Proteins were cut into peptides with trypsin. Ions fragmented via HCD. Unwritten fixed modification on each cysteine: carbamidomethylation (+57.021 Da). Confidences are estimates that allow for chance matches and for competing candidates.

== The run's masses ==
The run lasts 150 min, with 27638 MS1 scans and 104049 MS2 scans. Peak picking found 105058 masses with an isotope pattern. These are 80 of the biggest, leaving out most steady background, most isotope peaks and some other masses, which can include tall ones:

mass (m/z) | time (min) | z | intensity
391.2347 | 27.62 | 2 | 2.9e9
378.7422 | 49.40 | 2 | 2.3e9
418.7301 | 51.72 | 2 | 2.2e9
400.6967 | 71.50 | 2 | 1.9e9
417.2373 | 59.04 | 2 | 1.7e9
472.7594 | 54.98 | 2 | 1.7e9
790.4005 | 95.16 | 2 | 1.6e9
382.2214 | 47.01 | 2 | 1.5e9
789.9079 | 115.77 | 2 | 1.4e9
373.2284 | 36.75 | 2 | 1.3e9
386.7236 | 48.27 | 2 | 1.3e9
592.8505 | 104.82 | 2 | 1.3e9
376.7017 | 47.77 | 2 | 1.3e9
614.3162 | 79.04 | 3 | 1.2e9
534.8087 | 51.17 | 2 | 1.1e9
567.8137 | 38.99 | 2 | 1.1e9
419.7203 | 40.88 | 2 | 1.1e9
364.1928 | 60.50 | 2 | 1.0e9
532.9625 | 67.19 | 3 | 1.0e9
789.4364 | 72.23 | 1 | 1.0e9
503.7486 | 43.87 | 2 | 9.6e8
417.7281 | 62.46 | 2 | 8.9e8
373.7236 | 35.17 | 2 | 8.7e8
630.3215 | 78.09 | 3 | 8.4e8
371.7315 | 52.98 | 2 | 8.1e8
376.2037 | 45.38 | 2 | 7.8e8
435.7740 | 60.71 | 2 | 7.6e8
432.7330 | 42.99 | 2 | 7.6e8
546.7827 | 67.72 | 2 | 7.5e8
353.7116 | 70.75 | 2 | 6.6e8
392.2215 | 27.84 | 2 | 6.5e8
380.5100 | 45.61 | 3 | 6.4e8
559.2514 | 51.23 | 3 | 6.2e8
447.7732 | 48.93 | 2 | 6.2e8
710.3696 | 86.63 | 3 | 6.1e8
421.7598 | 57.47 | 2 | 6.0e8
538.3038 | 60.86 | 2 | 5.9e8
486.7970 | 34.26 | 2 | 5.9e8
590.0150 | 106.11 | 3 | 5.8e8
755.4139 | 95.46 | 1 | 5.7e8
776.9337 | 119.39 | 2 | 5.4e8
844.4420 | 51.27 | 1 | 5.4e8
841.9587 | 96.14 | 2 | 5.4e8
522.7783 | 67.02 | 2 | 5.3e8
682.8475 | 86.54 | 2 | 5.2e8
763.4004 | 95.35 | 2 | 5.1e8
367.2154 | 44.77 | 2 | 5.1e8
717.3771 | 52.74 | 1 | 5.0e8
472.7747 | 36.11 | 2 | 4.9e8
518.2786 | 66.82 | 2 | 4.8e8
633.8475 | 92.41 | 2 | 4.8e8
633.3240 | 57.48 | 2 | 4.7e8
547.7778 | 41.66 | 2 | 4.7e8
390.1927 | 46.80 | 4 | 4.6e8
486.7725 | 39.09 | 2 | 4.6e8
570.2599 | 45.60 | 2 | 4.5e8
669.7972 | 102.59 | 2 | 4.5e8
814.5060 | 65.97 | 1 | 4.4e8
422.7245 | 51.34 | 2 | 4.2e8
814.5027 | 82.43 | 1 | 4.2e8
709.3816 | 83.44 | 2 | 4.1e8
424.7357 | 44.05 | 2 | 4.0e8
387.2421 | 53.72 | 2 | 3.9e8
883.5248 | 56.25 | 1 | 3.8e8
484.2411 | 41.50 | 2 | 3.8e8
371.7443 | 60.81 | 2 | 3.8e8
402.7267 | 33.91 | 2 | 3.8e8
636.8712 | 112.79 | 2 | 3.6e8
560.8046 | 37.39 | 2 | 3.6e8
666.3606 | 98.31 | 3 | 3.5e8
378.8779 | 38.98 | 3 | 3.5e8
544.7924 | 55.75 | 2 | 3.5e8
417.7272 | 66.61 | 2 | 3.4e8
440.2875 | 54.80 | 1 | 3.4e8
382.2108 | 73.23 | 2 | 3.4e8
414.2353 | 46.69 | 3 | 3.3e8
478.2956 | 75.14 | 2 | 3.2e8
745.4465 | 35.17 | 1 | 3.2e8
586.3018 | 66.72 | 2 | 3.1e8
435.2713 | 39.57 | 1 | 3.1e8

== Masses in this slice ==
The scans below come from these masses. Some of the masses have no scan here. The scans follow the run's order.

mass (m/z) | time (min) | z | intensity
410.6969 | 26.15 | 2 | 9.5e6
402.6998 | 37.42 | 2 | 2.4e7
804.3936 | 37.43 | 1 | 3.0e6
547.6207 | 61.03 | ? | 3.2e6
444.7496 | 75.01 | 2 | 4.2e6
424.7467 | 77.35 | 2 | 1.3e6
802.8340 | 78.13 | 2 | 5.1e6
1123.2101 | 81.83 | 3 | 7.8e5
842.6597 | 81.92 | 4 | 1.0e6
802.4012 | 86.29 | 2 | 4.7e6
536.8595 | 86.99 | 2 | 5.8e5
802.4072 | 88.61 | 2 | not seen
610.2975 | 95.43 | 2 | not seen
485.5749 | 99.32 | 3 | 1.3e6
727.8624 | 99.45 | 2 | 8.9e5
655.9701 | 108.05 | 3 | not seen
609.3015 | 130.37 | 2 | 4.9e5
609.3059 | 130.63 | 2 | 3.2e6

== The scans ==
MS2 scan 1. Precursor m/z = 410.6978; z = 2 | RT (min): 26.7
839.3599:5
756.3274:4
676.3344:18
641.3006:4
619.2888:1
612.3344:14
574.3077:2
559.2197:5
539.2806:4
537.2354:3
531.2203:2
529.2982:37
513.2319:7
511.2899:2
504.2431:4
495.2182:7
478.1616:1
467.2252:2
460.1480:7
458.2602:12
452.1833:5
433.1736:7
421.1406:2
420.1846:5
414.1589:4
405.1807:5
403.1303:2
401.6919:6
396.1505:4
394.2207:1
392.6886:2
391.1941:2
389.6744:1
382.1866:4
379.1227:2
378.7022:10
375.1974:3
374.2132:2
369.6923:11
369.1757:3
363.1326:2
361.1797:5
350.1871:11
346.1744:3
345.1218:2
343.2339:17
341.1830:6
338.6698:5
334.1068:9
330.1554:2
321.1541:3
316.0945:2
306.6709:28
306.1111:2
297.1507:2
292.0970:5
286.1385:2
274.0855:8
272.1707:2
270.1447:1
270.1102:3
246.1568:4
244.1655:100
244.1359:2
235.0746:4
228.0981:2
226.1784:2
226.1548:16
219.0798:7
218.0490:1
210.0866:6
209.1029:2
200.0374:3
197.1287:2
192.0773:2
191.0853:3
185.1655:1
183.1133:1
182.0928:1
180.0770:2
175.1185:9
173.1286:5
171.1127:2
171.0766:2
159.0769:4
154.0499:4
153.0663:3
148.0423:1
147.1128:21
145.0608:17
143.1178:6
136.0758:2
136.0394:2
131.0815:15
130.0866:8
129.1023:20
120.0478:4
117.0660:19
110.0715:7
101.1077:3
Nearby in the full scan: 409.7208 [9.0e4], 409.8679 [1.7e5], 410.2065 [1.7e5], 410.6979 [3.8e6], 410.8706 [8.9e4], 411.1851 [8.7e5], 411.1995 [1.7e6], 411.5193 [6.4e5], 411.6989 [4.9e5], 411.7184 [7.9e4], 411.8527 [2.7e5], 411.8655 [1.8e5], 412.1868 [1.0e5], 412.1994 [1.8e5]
Peak identities:
* 147.1128 = y1 +K
* 244.1655 = y2 +P
* 343.2339 = y3 +V
* 458.2602 = y4 +D
* 529.2982 = y5 +A
* 676.3344 = y6 +M(ox)
* 338.6698 = y6(2+)
* 382.1866 = y7(2+) +S
* 145.0608 = b2 +GS
* 292.0970 = b3 +M(ox)
* 363.1326 = b4 +A
* 478.1616 = b5 +D
* 129.1023 = y1-H2O
* 130.0866 = y1-NH3
* 226.1548 = y2-H2O
* 511.2899 = y5-H2O
* 612.3344 = y6-CH4SO
* 306.6709 = y6-CH4SO(2+)
* 330.1554 = y6-NH3(2+)
* 350.1871 = y7-CH4SO(2+)
* 228.0981 = b3-CH4SO
* 274.0855 = b3-H2O
* 345.1218 = b4-H2O
* 414.1589 = b5-CH4SO
* 460.1480 = b5-H2O
* 513.2319 = b6-CH4SO
* 559.2197 = b6-H2O
* 117.0660 = a2
* 401.6919 = prec-H2O(2+)
* 191.0853 = internal M(ox)A-CO
* 197.1287 = internal VP
* 219.0798 = internal M(ox)A
* 235.0746 = internal SM(ox)
* 286.1385 = internal ADV
* 306.1111 = internal SM(ox)A
* 334.1068 = internal M(ox)AD
* 421.1406 = internal SM(ox)AD
* 433.1736 = internal M(ox)ADV
* 101.1077 = imm K
Match: GSM(ox)ADVPK 0.99

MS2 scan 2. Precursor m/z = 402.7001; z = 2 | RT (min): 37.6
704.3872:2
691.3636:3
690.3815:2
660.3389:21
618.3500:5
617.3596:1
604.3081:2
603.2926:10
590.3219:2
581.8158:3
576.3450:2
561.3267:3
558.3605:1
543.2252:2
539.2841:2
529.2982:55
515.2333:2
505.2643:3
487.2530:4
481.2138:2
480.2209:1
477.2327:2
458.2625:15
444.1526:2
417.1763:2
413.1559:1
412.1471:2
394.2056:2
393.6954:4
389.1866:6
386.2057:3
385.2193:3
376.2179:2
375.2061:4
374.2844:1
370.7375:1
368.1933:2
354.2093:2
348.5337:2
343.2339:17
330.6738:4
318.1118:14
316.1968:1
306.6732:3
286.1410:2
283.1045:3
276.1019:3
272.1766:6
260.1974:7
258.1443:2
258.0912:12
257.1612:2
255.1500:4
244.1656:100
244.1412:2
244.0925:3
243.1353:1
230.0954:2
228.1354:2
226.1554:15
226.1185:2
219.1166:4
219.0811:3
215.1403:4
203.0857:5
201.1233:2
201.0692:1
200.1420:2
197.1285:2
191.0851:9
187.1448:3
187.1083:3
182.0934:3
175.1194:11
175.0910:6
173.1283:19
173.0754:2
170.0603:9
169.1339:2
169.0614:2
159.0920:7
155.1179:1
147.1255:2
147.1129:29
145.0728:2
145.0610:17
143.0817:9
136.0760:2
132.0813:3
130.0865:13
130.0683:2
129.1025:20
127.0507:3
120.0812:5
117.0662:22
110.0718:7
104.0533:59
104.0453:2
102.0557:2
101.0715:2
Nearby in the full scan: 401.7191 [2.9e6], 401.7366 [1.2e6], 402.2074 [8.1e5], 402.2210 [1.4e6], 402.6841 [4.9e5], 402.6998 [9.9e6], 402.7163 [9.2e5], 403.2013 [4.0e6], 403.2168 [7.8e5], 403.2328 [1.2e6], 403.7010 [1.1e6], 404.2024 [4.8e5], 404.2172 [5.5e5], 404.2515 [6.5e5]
Relative to scan 1, the neutral mass is about 16.00 Da lighter. Shared peaks include scan 1's b2, y1, y2, y3, y4 and y5. Moved by the same mass, divided by the ion's charge: scan 1's b3 to 276.1019, y6 to 660.3389, y6(2+) to 330.6738.
Peak identities:
* 147.1129 = y1 +K
* 244.1656 = y2 +P
* 343.2339 = y3 +V
* 458.2625 = y4 +D
* 529.2982 = y5 +A
* 660.3389 = y6 +M
* 330.6738 = y6(2+)
* 145.0610 = b2 +GS
* 276.1019 = b3 +M
* 129.1025 = y1-H2O
* 130.0865 = y1-NH3
* 226.1554 = y2-H2O
* 127.0507 = b2-H2O
* 258.0912 = b3-H2O
* 444.1526 = b5-H2O
* 543.2252 = b6-H2O
* 117.0662 = a2
* 393.6954 = prec-H2O(2+)
* 169.1339 = internal VP-CO
* 175.0910 = internal MA-CO
* 191.0851 = internal SM-CO
* 197.1285 = internal VP
* 201.0692 = internal SM-H2O
* 203.0857 = internal MA
* 219.0811 = internal SM
* 286.1410 = internal ADV
* 318.1118 = internal MAD
* 104.0533 = imm M
Match: GSMADVPK 0.99

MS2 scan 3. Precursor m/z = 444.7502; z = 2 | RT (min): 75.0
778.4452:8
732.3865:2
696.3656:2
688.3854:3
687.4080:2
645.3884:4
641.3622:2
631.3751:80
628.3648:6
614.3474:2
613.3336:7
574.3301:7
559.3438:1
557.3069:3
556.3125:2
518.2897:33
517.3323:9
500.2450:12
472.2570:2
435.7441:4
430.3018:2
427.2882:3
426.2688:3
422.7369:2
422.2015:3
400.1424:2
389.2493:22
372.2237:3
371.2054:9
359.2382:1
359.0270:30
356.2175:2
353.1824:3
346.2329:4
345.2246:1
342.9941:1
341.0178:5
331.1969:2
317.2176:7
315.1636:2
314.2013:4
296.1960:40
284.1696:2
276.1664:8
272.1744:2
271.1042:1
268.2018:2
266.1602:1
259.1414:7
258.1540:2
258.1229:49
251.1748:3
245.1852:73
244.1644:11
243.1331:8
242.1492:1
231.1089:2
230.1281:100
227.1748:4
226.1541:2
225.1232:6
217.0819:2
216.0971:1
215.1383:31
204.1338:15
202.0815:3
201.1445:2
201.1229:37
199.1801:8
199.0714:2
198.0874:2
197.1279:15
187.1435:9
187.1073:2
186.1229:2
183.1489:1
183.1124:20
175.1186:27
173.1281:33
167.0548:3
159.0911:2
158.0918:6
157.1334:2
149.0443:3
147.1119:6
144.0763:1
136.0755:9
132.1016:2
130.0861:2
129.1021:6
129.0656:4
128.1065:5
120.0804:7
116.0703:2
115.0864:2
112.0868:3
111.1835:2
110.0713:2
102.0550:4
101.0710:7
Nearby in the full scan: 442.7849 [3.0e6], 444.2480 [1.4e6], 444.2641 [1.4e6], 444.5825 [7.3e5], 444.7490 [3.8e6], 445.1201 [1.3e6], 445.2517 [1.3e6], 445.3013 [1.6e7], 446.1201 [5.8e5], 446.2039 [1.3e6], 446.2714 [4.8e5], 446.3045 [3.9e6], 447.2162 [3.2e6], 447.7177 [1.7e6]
Peak identities:
* 147.1119 = y1 +K
* 284.1696 = y2 +H
* 371.2054 = y3 +S
* 500.2450 = y4 +E
* 613.3336 = y5 +I
* 276.1664 = b2 +KF
* 389.2493 = b3 +I
* 518.2897 = b4 +E
* 129.1021 = y1-H2O
* 130.0861 = y1-NH3
* 266.1602 = y2-H2O
* 258.1540 = b2-H2O
* 259.1414 = b2-NH3
* 372.2237 = b3-NH3
* 435.7441 = prec-H2O(2+)
* 102.0550 = imm E
* 110.0713 = imm H
* 120.0804 = imm F
Match: KFIESHK 0.40

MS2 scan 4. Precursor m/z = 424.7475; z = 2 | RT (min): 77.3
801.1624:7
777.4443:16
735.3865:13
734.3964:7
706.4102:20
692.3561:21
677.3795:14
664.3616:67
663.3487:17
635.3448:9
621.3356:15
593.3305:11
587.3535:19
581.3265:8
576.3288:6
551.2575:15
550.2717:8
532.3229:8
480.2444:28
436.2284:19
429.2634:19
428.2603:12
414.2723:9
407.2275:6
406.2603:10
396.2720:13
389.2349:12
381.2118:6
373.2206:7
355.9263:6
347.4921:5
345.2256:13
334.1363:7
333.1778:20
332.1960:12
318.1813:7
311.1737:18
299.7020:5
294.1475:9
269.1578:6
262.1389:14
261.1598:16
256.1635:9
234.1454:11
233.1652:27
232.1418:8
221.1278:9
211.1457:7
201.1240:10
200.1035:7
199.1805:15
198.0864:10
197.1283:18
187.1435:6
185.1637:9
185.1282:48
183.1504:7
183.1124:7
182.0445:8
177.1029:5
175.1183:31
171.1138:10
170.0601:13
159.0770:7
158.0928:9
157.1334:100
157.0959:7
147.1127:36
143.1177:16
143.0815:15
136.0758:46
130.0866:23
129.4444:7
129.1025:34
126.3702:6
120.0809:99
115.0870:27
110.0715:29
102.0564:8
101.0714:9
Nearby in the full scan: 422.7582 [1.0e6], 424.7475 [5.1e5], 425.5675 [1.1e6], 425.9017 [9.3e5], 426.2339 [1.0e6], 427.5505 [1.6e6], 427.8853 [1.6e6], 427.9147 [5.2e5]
Peak identities:
* 147.1127 = y1 +K
* 262.1389 = y2 +D
* 333.1778 = y3 +A
* 480.2444 = y4 +F
* 593.3305 = y5 +L
* 664.3616 = y6 +A
* 777.4443 = y7 +L
* 389.2349 = y7(2+)
* 185.1282 = b2 +AL
* 256.1635 = b3 +A
* 587.3535 = b6 +LFA
* 129.1025 = y1-H2O
* 130.0866 = y1-NH3
* 157.1334 = a2
* 332.1960 = internal ALF
* 334.1363 = internal FAD
* 120.0809 = imm F
Match: ALALFADK 0.99

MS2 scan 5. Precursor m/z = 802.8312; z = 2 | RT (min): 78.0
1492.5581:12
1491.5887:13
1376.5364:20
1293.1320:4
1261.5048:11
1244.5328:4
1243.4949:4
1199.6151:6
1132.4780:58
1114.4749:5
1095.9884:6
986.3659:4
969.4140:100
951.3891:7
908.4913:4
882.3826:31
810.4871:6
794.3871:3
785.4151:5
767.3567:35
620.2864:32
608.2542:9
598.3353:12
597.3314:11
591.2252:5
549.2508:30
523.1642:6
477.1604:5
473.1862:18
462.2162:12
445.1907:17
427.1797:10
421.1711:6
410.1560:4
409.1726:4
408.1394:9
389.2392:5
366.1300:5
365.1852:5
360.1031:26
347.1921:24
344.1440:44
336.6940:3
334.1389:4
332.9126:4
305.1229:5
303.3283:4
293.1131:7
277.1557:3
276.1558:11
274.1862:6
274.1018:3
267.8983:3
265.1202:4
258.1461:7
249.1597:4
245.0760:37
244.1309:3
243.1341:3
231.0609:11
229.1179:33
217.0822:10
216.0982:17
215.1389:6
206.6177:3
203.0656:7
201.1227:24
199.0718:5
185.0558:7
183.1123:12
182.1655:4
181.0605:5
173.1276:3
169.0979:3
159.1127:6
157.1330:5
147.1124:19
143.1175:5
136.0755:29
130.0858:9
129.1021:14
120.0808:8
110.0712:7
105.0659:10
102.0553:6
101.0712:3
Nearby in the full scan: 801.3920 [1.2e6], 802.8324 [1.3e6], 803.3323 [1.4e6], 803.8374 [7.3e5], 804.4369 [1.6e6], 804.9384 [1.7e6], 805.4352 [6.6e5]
Peak identities:
* 147.1124 = y1 +K
* 276.1558 = y2 +E
* 347.1921 = y3 +A
* 462.2162 = y4 +D
* 549.2508 = y5 +S
* 620.2864 = y6 +A
* 767.3567 = y7 +F
* 882.3826 = y8 +D
* 969.4140 = y9 +S
* 1132.4780 = y10 +Y
* 1376.5364 = y12 +DE
* 229.1179 = b2 +LD
* 344.1440 = b3 +D
* 473.1862 = b4 +E
* 129.1021 = y1-H2O
* 130.0858 = y1-NH3
* 258.1461 = y2-H2O
* 445.1907 = y4-NH3
* 1114.4749 = y10-H2O
* 201.1227 = a2
* 185.0558 = internal SD-H2O
* 203.0656 = internal SD
* 217.0822 = internal DE-CO
* 231.0609 = internal DD
* 245.0760 = internal DE
* 265.1202 = internal EY-CO
* 274.1018 = internal ASD
* 293.1131 = internal EY
* 334.1389 = internal DFA
* 360.1031 = internal DDE
* 366.1300 = internal YSD
* 408.1394 = internal DEY
* 421.1711 = internal SDFA
* 523.1642 = internal DDEY
* 102.0553 = imm E
* 120.0808 = imm F
* 136.0755 = imm Y
Match: LDDEYSDFASDAEK 0.99

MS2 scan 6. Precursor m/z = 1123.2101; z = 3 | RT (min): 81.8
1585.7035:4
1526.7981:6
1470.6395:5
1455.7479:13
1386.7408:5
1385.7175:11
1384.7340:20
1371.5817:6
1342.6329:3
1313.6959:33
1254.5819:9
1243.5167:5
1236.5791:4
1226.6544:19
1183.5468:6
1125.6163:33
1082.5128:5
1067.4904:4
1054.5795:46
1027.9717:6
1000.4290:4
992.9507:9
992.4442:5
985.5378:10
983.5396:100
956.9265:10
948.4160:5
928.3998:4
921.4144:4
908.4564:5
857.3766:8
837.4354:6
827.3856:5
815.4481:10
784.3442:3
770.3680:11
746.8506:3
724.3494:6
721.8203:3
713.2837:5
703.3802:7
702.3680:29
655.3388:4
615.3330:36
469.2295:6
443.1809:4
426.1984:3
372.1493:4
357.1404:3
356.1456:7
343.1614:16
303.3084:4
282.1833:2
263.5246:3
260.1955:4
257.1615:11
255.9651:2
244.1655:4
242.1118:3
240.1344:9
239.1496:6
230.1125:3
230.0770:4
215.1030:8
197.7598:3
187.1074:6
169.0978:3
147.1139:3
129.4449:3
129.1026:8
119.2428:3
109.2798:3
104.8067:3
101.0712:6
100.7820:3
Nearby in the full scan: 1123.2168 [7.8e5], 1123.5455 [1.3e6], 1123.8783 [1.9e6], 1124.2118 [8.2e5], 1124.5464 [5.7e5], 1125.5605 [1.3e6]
Peak identities:
* 147.1139 = y1 +K
* 260.1955 = y2 +I
* 615.3330 = y5 +PEE
* 702.3680 = y6 +S
* 815.4481 = y7 +L
* 983.5396 = y9 +PA
* 1054.5795 = y10 +A
* 1125.6163 = y11 +A
* 1226.6544 = y12 +T
* 1313.6959 = y13 +S
* 1384.7340 = y14 +A
* 1455.7479 = y15 +A
* 1526.7981 = y16 +A
* 215.1030 = b2 +DV
* 343.1614 = b3 +Q
* 655.3388 = b6 +KPS
* 770.3680 = b7 +D
* 827.3856 = b8 +G
* 1082.5128 = b11 +PSA
* 1183.5468 = b12 +T
* 1254.5819 = b13 +A
* 857.3766 = b17(2+)
* 921.4144 = b18(2+) +Q
* 956.9265 = b19(2+) +A
* 992.4442 = b20(2+) +A
* 1027.9717 = b21(2+) +A
* 129.1026 = y1-H2O
* 1236.5791 = b13-H2O
* 784.3442 = b16-NH3(2+)
* 948.4160 = b19-NH3(2+)
* 187.1074 = a2
* 169.0978 = internal AP
* 230.1125 = internal AAS
* 240.1344 = internal AAP
* 242.1118 = internal GPS
* 257.1615 = internal QK
* 282.1833 = internal PAL
* 356.1456 = internal PEE
* 357.1404 = internal PSDG
* 372.1493 = internal NEQ
* 469.2295 = internal PEEI
* 101.0712 = imm Q
* 992.9507 = b20(2+)+i
Match: DVQKPSDGPSATASENEQAAASTAAPALSPEEIK 0.99

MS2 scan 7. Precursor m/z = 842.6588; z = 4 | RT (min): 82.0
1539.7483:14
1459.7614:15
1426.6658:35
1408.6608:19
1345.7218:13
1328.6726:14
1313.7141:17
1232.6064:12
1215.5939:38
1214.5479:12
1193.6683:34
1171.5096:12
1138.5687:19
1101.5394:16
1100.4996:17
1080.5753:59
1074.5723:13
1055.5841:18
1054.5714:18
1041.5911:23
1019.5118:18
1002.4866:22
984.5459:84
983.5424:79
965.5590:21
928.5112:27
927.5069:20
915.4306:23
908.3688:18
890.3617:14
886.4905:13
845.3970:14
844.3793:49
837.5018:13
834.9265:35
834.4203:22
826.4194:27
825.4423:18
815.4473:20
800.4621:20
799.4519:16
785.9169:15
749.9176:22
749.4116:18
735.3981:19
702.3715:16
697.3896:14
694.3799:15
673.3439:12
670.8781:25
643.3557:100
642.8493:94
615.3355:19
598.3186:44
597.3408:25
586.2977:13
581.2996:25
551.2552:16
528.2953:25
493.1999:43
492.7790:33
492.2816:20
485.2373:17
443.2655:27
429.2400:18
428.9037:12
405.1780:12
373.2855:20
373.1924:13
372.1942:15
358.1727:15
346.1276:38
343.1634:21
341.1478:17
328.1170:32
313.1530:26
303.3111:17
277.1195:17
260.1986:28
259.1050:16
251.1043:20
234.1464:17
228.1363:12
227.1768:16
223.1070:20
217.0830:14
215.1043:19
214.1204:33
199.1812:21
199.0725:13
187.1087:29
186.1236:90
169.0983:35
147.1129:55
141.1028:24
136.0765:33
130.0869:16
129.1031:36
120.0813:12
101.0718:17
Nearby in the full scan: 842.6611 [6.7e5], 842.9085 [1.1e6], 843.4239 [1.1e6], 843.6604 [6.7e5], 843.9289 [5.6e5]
Same neutral mass as scan 6, in a different charge state and at about the same time. The peaks in common include that scan's y1, y2, y5, y6, y7, y9, y10 and y13.
Peak identities:
* 147.1129 = y1 +K
* 260.1986 = y2 +I
* 615.3355 = y5 +PEE
* 702.3715 = y6 +S
* 815.4473 = y7 +L
* 886.4905 = y8 +A
* 983.5424 = y9 +P
* 492.2816 = y9(2+)
* 1054.5714 = y10 +A
* 1313.7141 = y13 +STA
* 215.1043 = b2 +DV
* 343.1634 = b3 +Q
* 129.1031 = y1-H2O
* 130.0869 = y1-NH3
* 598.3186 = y5-NH3
* 187.1087 = a2
* 101.0718 = imm Q
* 984.5459 = y9+i
* 1055.5841 = y10+i
Match: DVQKPSDGPSATASENEQAAASTAAPALSPEEIK 0.90

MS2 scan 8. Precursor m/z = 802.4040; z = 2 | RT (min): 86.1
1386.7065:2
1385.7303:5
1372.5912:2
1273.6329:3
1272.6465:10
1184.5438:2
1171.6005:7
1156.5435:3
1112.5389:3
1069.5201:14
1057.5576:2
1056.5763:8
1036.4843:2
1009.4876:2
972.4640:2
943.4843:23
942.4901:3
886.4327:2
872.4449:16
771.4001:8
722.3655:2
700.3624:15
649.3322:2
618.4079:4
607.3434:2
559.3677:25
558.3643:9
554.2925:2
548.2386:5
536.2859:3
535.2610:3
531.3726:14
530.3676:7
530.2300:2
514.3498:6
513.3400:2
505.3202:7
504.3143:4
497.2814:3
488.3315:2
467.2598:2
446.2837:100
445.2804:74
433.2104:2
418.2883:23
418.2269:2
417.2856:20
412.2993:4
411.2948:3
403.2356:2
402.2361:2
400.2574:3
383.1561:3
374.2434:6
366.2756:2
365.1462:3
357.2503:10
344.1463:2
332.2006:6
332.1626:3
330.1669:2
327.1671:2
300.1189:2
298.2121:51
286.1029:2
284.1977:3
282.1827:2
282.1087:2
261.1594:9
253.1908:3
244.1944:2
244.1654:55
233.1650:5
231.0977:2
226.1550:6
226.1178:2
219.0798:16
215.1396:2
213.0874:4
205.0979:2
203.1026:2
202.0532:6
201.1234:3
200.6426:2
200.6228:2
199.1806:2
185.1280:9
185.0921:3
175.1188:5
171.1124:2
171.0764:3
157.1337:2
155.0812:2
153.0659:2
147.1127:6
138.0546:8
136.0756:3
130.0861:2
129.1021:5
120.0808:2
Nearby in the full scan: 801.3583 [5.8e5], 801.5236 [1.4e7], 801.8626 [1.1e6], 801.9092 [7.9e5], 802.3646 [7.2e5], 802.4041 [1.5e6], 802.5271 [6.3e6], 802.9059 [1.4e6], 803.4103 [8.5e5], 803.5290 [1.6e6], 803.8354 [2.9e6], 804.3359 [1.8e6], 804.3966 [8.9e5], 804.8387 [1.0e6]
Peak identities:
* 175.1188 = y1 +R
* 403.2356 = y3 +ID
* 700.3624 = y6 +PAE
* 771.4001 = y7 +A
* 872.4449 = y8 +T
* 943.4843 = y9 +A
* 1056.5763 = y10 +I
* 1171.6005 = y11 +D
* 1272.6465 = y12 +T
* 1385.7303 = y13 +I
* 219.0798 = b2 +AM(ox)
* 332.1626 = b3 +I
* 433.2104 = b4 +T
* 548.2386 = b5 +D
* 155.0812 = b2-CH4SO
* 530.2300 = b5-H2O
* 886.4327 = b9-H2O
Match: AM(ox)ITDIATAPAEIDR 0.99

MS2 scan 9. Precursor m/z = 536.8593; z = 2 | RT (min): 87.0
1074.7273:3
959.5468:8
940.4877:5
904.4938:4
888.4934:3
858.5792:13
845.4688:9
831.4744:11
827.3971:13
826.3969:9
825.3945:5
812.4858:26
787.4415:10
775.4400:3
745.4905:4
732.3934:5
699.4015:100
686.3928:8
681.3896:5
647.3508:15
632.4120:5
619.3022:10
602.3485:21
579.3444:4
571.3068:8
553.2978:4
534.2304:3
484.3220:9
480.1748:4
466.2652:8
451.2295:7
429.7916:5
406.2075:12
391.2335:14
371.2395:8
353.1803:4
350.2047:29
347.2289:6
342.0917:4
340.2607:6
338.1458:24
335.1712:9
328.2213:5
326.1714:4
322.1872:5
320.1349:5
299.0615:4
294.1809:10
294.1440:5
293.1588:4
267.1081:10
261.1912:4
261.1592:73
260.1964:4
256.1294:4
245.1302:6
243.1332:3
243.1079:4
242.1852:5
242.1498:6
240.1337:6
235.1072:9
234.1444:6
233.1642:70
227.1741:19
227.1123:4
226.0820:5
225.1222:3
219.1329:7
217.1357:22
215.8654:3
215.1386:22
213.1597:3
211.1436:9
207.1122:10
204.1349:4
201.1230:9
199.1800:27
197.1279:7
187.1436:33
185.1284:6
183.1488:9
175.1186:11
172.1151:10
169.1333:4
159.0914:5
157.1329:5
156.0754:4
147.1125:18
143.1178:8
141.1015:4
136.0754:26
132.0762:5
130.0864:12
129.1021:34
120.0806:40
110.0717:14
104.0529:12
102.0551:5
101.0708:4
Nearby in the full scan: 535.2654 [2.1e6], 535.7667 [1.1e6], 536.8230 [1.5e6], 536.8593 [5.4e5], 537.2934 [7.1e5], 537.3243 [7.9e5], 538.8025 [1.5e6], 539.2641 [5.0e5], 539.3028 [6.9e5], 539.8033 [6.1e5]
Peak identities:
* 147.1125 = y1 +K
* 294.1809 = y2 +F
* 391.2335 = y3 +P
* 632.4120 = y5 +LK
* 745.4905 = y6 +L
* 858.5792 = y7 +L
* 429.7916 = y7(2+)
* 215.1386 = b2 +TL
* 328.2213 = b3 +L
* 129.1021 = y1-H2O
* 130.0864 = y1-NH3
* 197.1279 = b2-H2O
* 187.1436 = a2
* 120.0806 = imm F
Match: TLLLLKPFK 0.80

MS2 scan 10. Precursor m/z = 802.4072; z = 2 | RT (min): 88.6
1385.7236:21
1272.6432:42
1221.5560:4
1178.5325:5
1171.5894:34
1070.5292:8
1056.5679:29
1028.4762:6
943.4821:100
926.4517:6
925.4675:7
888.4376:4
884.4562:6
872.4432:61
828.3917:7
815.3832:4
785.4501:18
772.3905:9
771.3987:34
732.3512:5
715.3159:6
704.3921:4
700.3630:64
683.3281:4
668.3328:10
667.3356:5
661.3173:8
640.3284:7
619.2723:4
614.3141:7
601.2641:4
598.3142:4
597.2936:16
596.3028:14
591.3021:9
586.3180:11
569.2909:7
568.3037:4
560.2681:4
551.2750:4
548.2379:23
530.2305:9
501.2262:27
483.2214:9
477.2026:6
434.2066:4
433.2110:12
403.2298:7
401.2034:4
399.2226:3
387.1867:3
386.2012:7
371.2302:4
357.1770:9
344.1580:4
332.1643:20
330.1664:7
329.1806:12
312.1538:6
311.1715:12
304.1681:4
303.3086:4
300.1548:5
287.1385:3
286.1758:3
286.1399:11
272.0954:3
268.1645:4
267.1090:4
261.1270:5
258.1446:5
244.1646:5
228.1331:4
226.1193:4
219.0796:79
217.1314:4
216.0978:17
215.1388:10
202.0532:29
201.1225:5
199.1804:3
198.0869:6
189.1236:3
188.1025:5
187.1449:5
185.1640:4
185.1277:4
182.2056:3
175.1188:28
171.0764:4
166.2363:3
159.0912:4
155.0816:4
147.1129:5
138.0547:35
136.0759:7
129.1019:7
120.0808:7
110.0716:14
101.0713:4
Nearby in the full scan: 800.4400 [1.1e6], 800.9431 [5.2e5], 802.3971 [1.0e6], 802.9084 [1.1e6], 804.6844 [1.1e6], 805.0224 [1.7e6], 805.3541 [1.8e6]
The same precursor as scan 8, but 2 min later. Shared peaks include scan 8's y6, y7, y8, y9, y10, y11, y12 and y13.
Peak identities:
* 175.1188 = y1 +R
* 403.2298 = y3 +ID
* 700.3630 = y6 +PAE
* 771.3987 = y7 +A
* 386.2012 = y7(2+)
* 872.4432 = y8 +T
* 943.4821 = y9 +A
* 1056.5679 = y10 +I
* 1171.5894 = y11 +D
* 1272.6432 = y12 +T
* 1385.7236 = y13 +I
* 219.0796 = b2 +AM(ox)
* 332.1643 = b3 +I
* 433.2110 = b4 +T
* 548.2379 = b5 +D
* 661.3173 = b6 +I
* 683.3281 = y6-NH3
* 925.4675 = y9-H2O
* 926.4517 = y9-NH3
* 155.0816 = b2-CH4SO
* 268.1645 = b3-CH4SO
* 530.2305 = b5-H2O
* 304.1681 = a3
* 185.1277 = internal IA
* 187.1449 = internal IT-CO
* 215.1388 = internal IT
* 261.1270 = internal M(ox)I
* 286.1758 = internal IAT
* 300.1548 = internal DIA
* 312.1538 = internal ITD-H2O
* 330.1664 = internal ITD
* 401.2034 = internal TDIA
* 477.2026 = internal M(ox)ITD
Match: AM(ox)ITDIATAPAEIDR 0.99

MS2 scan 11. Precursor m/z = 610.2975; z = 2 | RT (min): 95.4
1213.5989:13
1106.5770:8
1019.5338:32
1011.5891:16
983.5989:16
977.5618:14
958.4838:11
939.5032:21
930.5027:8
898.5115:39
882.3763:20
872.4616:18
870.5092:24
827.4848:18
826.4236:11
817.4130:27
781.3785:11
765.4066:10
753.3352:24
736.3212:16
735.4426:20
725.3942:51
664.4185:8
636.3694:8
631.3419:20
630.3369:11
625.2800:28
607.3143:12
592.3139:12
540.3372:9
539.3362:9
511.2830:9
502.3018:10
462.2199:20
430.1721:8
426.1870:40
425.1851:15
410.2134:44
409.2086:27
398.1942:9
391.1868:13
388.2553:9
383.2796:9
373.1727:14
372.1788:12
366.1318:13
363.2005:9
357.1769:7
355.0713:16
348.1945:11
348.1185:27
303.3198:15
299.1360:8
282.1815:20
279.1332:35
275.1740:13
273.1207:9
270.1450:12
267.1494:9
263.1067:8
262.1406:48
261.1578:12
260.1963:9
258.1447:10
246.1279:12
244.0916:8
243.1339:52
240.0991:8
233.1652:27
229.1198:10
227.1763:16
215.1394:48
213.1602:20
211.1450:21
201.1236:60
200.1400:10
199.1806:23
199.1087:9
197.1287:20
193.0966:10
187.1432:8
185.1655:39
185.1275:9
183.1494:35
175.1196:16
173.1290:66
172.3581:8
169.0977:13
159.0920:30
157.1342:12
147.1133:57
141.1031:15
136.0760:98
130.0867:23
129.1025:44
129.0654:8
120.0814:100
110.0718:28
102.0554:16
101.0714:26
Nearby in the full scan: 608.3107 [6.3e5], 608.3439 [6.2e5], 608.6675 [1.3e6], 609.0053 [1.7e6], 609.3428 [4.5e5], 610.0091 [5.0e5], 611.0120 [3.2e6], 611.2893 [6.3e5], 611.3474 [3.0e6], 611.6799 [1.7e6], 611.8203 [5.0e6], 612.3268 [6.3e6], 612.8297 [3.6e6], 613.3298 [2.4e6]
Peak identities:
* 147.1133 = y1 +K
* 262.1406 = y2 +D
* 391.1868 = y3 +E
* 462.2199 = y4 +A
* 625.2800 = y5 +Y
* 753.3352 = y6 +Q
* 882.3763 = y7 +E
* 129.1025 = y1-H2O
* 130.0867 = y1-NH3
* 373.1727 = y3-H2O
* 736.3212 = y6-NH3
* 197.1287 = a2
* 101.0714 = imm Q
* 102.0554 = imm E
* 136.0760 = imm Y
Match: (pyro)-QILEQYAEDK 0.99

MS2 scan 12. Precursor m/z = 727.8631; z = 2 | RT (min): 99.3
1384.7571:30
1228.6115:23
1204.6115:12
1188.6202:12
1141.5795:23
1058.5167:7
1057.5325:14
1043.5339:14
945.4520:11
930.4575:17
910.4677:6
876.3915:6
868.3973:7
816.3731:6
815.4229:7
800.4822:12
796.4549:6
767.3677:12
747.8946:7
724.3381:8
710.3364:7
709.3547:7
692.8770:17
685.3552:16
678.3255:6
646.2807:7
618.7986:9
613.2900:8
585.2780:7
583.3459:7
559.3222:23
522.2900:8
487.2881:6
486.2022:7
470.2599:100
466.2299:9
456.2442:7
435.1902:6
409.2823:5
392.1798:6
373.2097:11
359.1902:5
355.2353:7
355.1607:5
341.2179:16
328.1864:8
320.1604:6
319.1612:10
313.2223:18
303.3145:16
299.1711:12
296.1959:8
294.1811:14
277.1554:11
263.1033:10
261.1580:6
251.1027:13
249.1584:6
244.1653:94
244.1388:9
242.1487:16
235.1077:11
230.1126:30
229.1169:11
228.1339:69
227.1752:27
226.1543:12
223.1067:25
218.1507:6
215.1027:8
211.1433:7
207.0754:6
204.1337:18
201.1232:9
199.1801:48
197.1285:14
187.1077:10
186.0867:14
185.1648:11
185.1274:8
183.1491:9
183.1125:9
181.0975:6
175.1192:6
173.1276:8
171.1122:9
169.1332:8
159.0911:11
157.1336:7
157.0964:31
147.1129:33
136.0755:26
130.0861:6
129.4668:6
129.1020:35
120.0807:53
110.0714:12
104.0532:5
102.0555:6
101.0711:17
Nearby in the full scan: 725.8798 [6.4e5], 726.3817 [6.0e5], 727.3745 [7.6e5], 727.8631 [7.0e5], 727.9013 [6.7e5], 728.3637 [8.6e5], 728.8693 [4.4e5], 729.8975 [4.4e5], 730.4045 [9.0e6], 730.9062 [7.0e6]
Peak identities:
* 147.1129 = y1 +K
* 218.1507 = y2 +A
* 559.3222 = y5 +PPF
* 910.4677 = y8 +DVH
* 1057.5325 = y9 +F
* 1204.6115 = y10 +F
* 251.1027 = b2 +SY
* 129.1020 = y1-H2O
* 130.0861 = y1-NH3
* 201.1232 = y2-NH3
* 223.1067 = a2
* 110.0714 = imm H
* 120.0807 = imm F
* 136.0755 = imm Y
Match: SYFFDVHPPFAK 0.98

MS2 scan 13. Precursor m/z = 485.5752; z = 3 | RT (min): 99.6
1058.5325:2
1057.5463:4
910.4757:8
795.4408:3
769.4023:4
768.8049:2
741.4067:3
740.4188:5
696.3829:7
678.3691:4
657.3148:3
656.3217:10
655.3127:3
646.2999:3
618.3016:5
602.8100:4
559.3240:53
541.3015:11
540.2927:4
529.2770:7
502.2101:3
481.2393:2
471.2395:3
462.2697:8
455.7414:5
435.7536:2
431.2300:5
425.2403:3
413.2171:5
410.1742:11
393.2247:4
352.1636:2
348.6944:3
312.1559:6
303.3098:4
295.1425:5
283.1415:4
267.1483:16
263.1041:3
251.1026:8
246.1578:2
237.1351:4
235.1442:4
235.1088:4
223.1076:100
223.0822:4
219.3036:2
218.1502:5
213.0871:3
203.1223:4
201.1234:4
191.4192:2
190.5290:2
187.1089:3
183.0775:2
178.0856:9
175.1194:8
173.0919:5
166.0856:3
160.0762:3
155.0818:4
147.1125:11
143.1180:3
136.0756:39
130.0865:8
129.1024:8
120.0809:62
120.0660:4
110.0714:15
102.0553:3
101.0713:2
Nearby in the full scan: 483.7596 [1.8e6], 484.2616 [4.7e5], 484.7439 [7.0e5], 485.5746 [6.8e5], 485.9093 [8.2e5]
Same neutral mass as scan 12, at another charge and at about the same time. Recurring here: scan 12's b2, y1, y2, y5, y8 and y9.
Peak identities:
* 147.1125 = y1 +K
* 218.1502 = y2 +A
* 462.2697 = y4 +PF
* 559.3240 = y5 +P
* 696.3829 = y6 +H
* 348.6944 = y6(2+)
* 910.4757 = y8 +DV
* 455.7414 = y8(2+)
* 1057.5463 = y9 +F
* 529.2770 = y9(2+)
* 602.8100 = y10(2+) +F
* 251.1026 = b2 +SY
* 129.1024 = y1-H2O
* 130.0865 = y1-NH3
* 201.1234 = y2-NH3
* 223.1076 = a2
* 235.1088 = internal FD-CO
* 237.1351 = internal VH
* 263.1041 = internal FD
* 267.1483 = internal FF-CO
* 295.1425 = internal FF
* 352.1636 = internal DVH
* 413.2171 = internal PPFA
* 110.0714 = imm H
* 120.0809 = imm F
* 136.0756 = imm Y
Match: SYFFDVHPPFAK 0.99

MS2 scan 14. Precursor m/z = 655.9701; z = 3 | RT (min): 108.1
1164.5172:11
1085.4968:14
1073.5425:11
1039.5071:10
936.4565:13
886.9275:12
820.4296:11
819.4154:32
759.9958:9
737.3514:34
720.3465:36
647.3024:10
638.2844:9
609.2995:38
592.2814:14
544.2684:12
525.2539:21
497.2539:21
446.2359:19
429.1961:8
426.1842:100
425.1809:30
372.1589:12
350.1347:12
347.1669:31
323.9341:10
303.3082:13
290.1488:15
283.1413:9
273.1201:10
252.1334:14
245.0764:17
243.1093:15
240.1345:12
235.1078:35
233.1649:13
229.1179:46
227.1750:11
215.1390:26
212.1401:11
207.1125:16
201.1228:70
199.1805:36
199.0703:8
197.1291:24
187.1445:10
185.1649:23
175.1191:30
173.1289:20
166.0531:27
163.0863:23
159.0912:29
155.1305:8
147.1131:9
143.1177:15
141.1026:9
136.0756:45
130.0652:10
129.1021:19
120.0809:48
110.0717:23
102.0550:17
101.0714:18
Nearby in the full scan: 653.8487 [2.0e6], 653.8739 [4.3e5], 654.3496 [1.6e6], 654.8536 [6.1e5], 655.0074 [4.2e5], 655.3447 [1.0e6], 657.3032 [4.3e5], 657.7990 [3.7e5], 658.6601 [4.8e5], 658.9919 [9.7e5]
Peak identities:
* 175.1191 = y1 +R
* 290.1488 = y2 +D
* 347.1669 = y3 +G
* 446.2359 = y4 +V
* 609.2995 = y5 +Y
* 737.3514 = y6 +Q
* 229.1179 = b2 +DL
* 273.1201 = y2-NH3
* 1164.5172 = y10-NH3
* 201.1228 = a2
* 429.1961 = internal IDEA
* 101.0714 = imm Q
* 102.0550 = imm E
* 136.0756 = imm Y
* 159.0912 = imm W
Match: DLIDEAQSNGWQYVGDR 0.90

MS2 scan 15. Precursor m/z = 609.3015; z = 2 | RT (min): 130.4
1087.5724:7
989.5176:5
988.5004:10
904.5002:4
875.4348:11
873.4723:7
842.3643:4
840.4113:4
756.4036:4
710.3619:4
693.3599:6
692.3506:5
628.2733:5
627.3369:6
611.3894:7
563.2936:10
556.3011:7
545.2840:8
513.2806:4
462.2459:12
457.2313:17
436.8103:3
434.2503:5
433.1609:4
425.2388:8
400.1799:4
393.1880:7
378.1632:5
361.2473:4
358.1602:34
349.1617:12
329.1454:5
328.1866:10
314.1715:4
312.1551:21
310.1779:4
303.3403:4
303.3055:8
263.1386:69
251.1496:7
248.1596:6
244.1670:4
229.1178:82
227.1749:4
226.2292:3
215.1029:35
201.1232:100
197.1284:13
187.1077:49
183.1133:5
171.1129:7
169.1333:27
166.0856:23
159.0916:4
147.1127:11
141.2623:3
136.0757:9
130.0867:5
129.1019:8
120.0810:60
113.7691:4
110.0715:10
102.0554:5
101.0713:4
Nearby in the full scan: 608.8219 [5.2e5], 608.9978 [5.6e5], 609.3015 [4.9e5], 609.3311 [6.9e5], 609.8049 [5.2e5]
Peak identities:
* 166.0856 = y1 +F
* 263.1386 = y2 +P
* 378.1632 = y3 +D
* 229.1178 = b2 +DI
* 358.1602 = b3 +E
* 457.2313 = b4 +V
* 556.3011 = b5 +V
* 627.3369 = b6 +A
* 201.1232 = a2
* 171.1129 = internal VA
* 310.1779 = internal EVV-H2O
* 328.1866 = internal EVV
* 329.1454 = internal VND
* 400.1799 = internal AVND
* 102.0554 = imm E
* 120.0810 = imm F
Match: DIEVVAVNDPF 0.90

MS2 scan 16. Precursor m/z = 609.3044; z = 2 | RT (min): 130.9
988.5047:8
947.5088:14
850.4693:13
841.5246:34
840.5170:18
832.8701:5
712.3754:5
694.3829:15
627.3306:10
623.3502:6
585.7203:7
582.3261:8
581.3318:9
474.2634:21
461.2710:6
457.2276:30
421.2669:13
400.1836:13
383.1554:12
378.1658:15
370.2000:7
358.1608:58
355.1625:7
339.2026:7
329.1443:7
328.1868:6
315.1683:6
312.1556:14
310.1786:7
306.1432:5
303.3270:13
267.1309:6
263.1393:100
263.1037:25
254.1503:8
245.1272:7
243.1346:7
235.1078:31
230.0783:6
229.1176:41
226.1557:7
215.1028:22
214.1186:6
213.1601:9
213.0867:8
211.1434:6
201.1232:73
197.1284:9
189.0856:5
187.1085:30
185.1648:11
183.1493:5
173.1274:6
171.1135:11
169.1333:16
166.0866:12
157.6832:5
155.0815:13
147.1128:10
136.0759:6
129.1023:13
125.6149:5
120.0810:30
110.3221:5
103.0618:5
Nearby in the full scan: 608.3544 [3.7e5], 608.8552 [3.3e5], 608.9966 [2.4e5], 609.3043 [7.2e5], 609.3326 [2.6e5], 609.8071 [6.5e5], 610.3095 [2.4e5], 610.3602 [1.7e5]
The same precursor as scan 15. The peaks in common include that scan's b2, b3, b4, b6, y1, y2 and y3.
Peak identities:
* 166.0866 = y1 +F
* 263.1393 = y2 +P
* 378.1658 = y3 +D
* 229.1176 = b2 +DI
* 358.1608 = b3 +E
* 457.2276 = b4 +V
* 627.3306 = b6 +VA
* 245.1272 = y2-H2O
* 201.1232 = a2
* 310.1786 = internal EVV-H2O
* 328.1868 = internal EVV
* 329.1443 = internal VND
* 400.1836 = internal AVND
* 120.0810 = imm F
Match: DIEVVAVNDPF 0.99

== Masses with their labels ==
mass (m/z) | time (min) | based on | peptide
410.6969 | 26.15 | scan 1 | GSM(ox)ADVPK
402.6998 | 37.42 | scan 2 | GSMADVPK
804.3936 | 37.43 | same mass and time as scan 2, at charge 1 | GSMADVPK
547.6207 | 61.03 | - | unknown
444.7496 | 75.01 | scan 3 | KFIESHK (only a guess)
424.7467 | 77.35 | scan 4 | ALALFADK
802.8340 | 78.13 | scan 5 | LDDEYSDFASDAEK
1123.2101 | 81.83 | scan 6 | DVQKPSDGPSATASENEQAAASTAAPALSPEEIK
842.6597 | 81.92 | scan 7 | DVQKPSDGPSATASENEQAAASTAAPALSPEEIK
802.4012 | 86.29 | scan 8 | AM(ox)ITDIATAPAEIDR
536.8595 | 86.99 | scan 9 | TLLLLKPFK (uncertain)
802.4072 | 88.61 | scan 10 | AM(ox)ITDIATAPAEIDR
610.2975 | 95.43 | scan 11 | (pyro)-QILEQYAEDK
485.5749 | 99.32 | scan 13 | SYFFDVHPPFAK
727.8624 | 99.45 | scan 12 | SYFFDVHPPFAK
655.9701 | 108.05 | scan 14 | DLIDEAQSNGWQYVGDR
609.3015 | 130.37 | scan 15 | DIEVVAVNDPF
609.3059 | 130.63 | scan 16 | DIEVVAVNDPF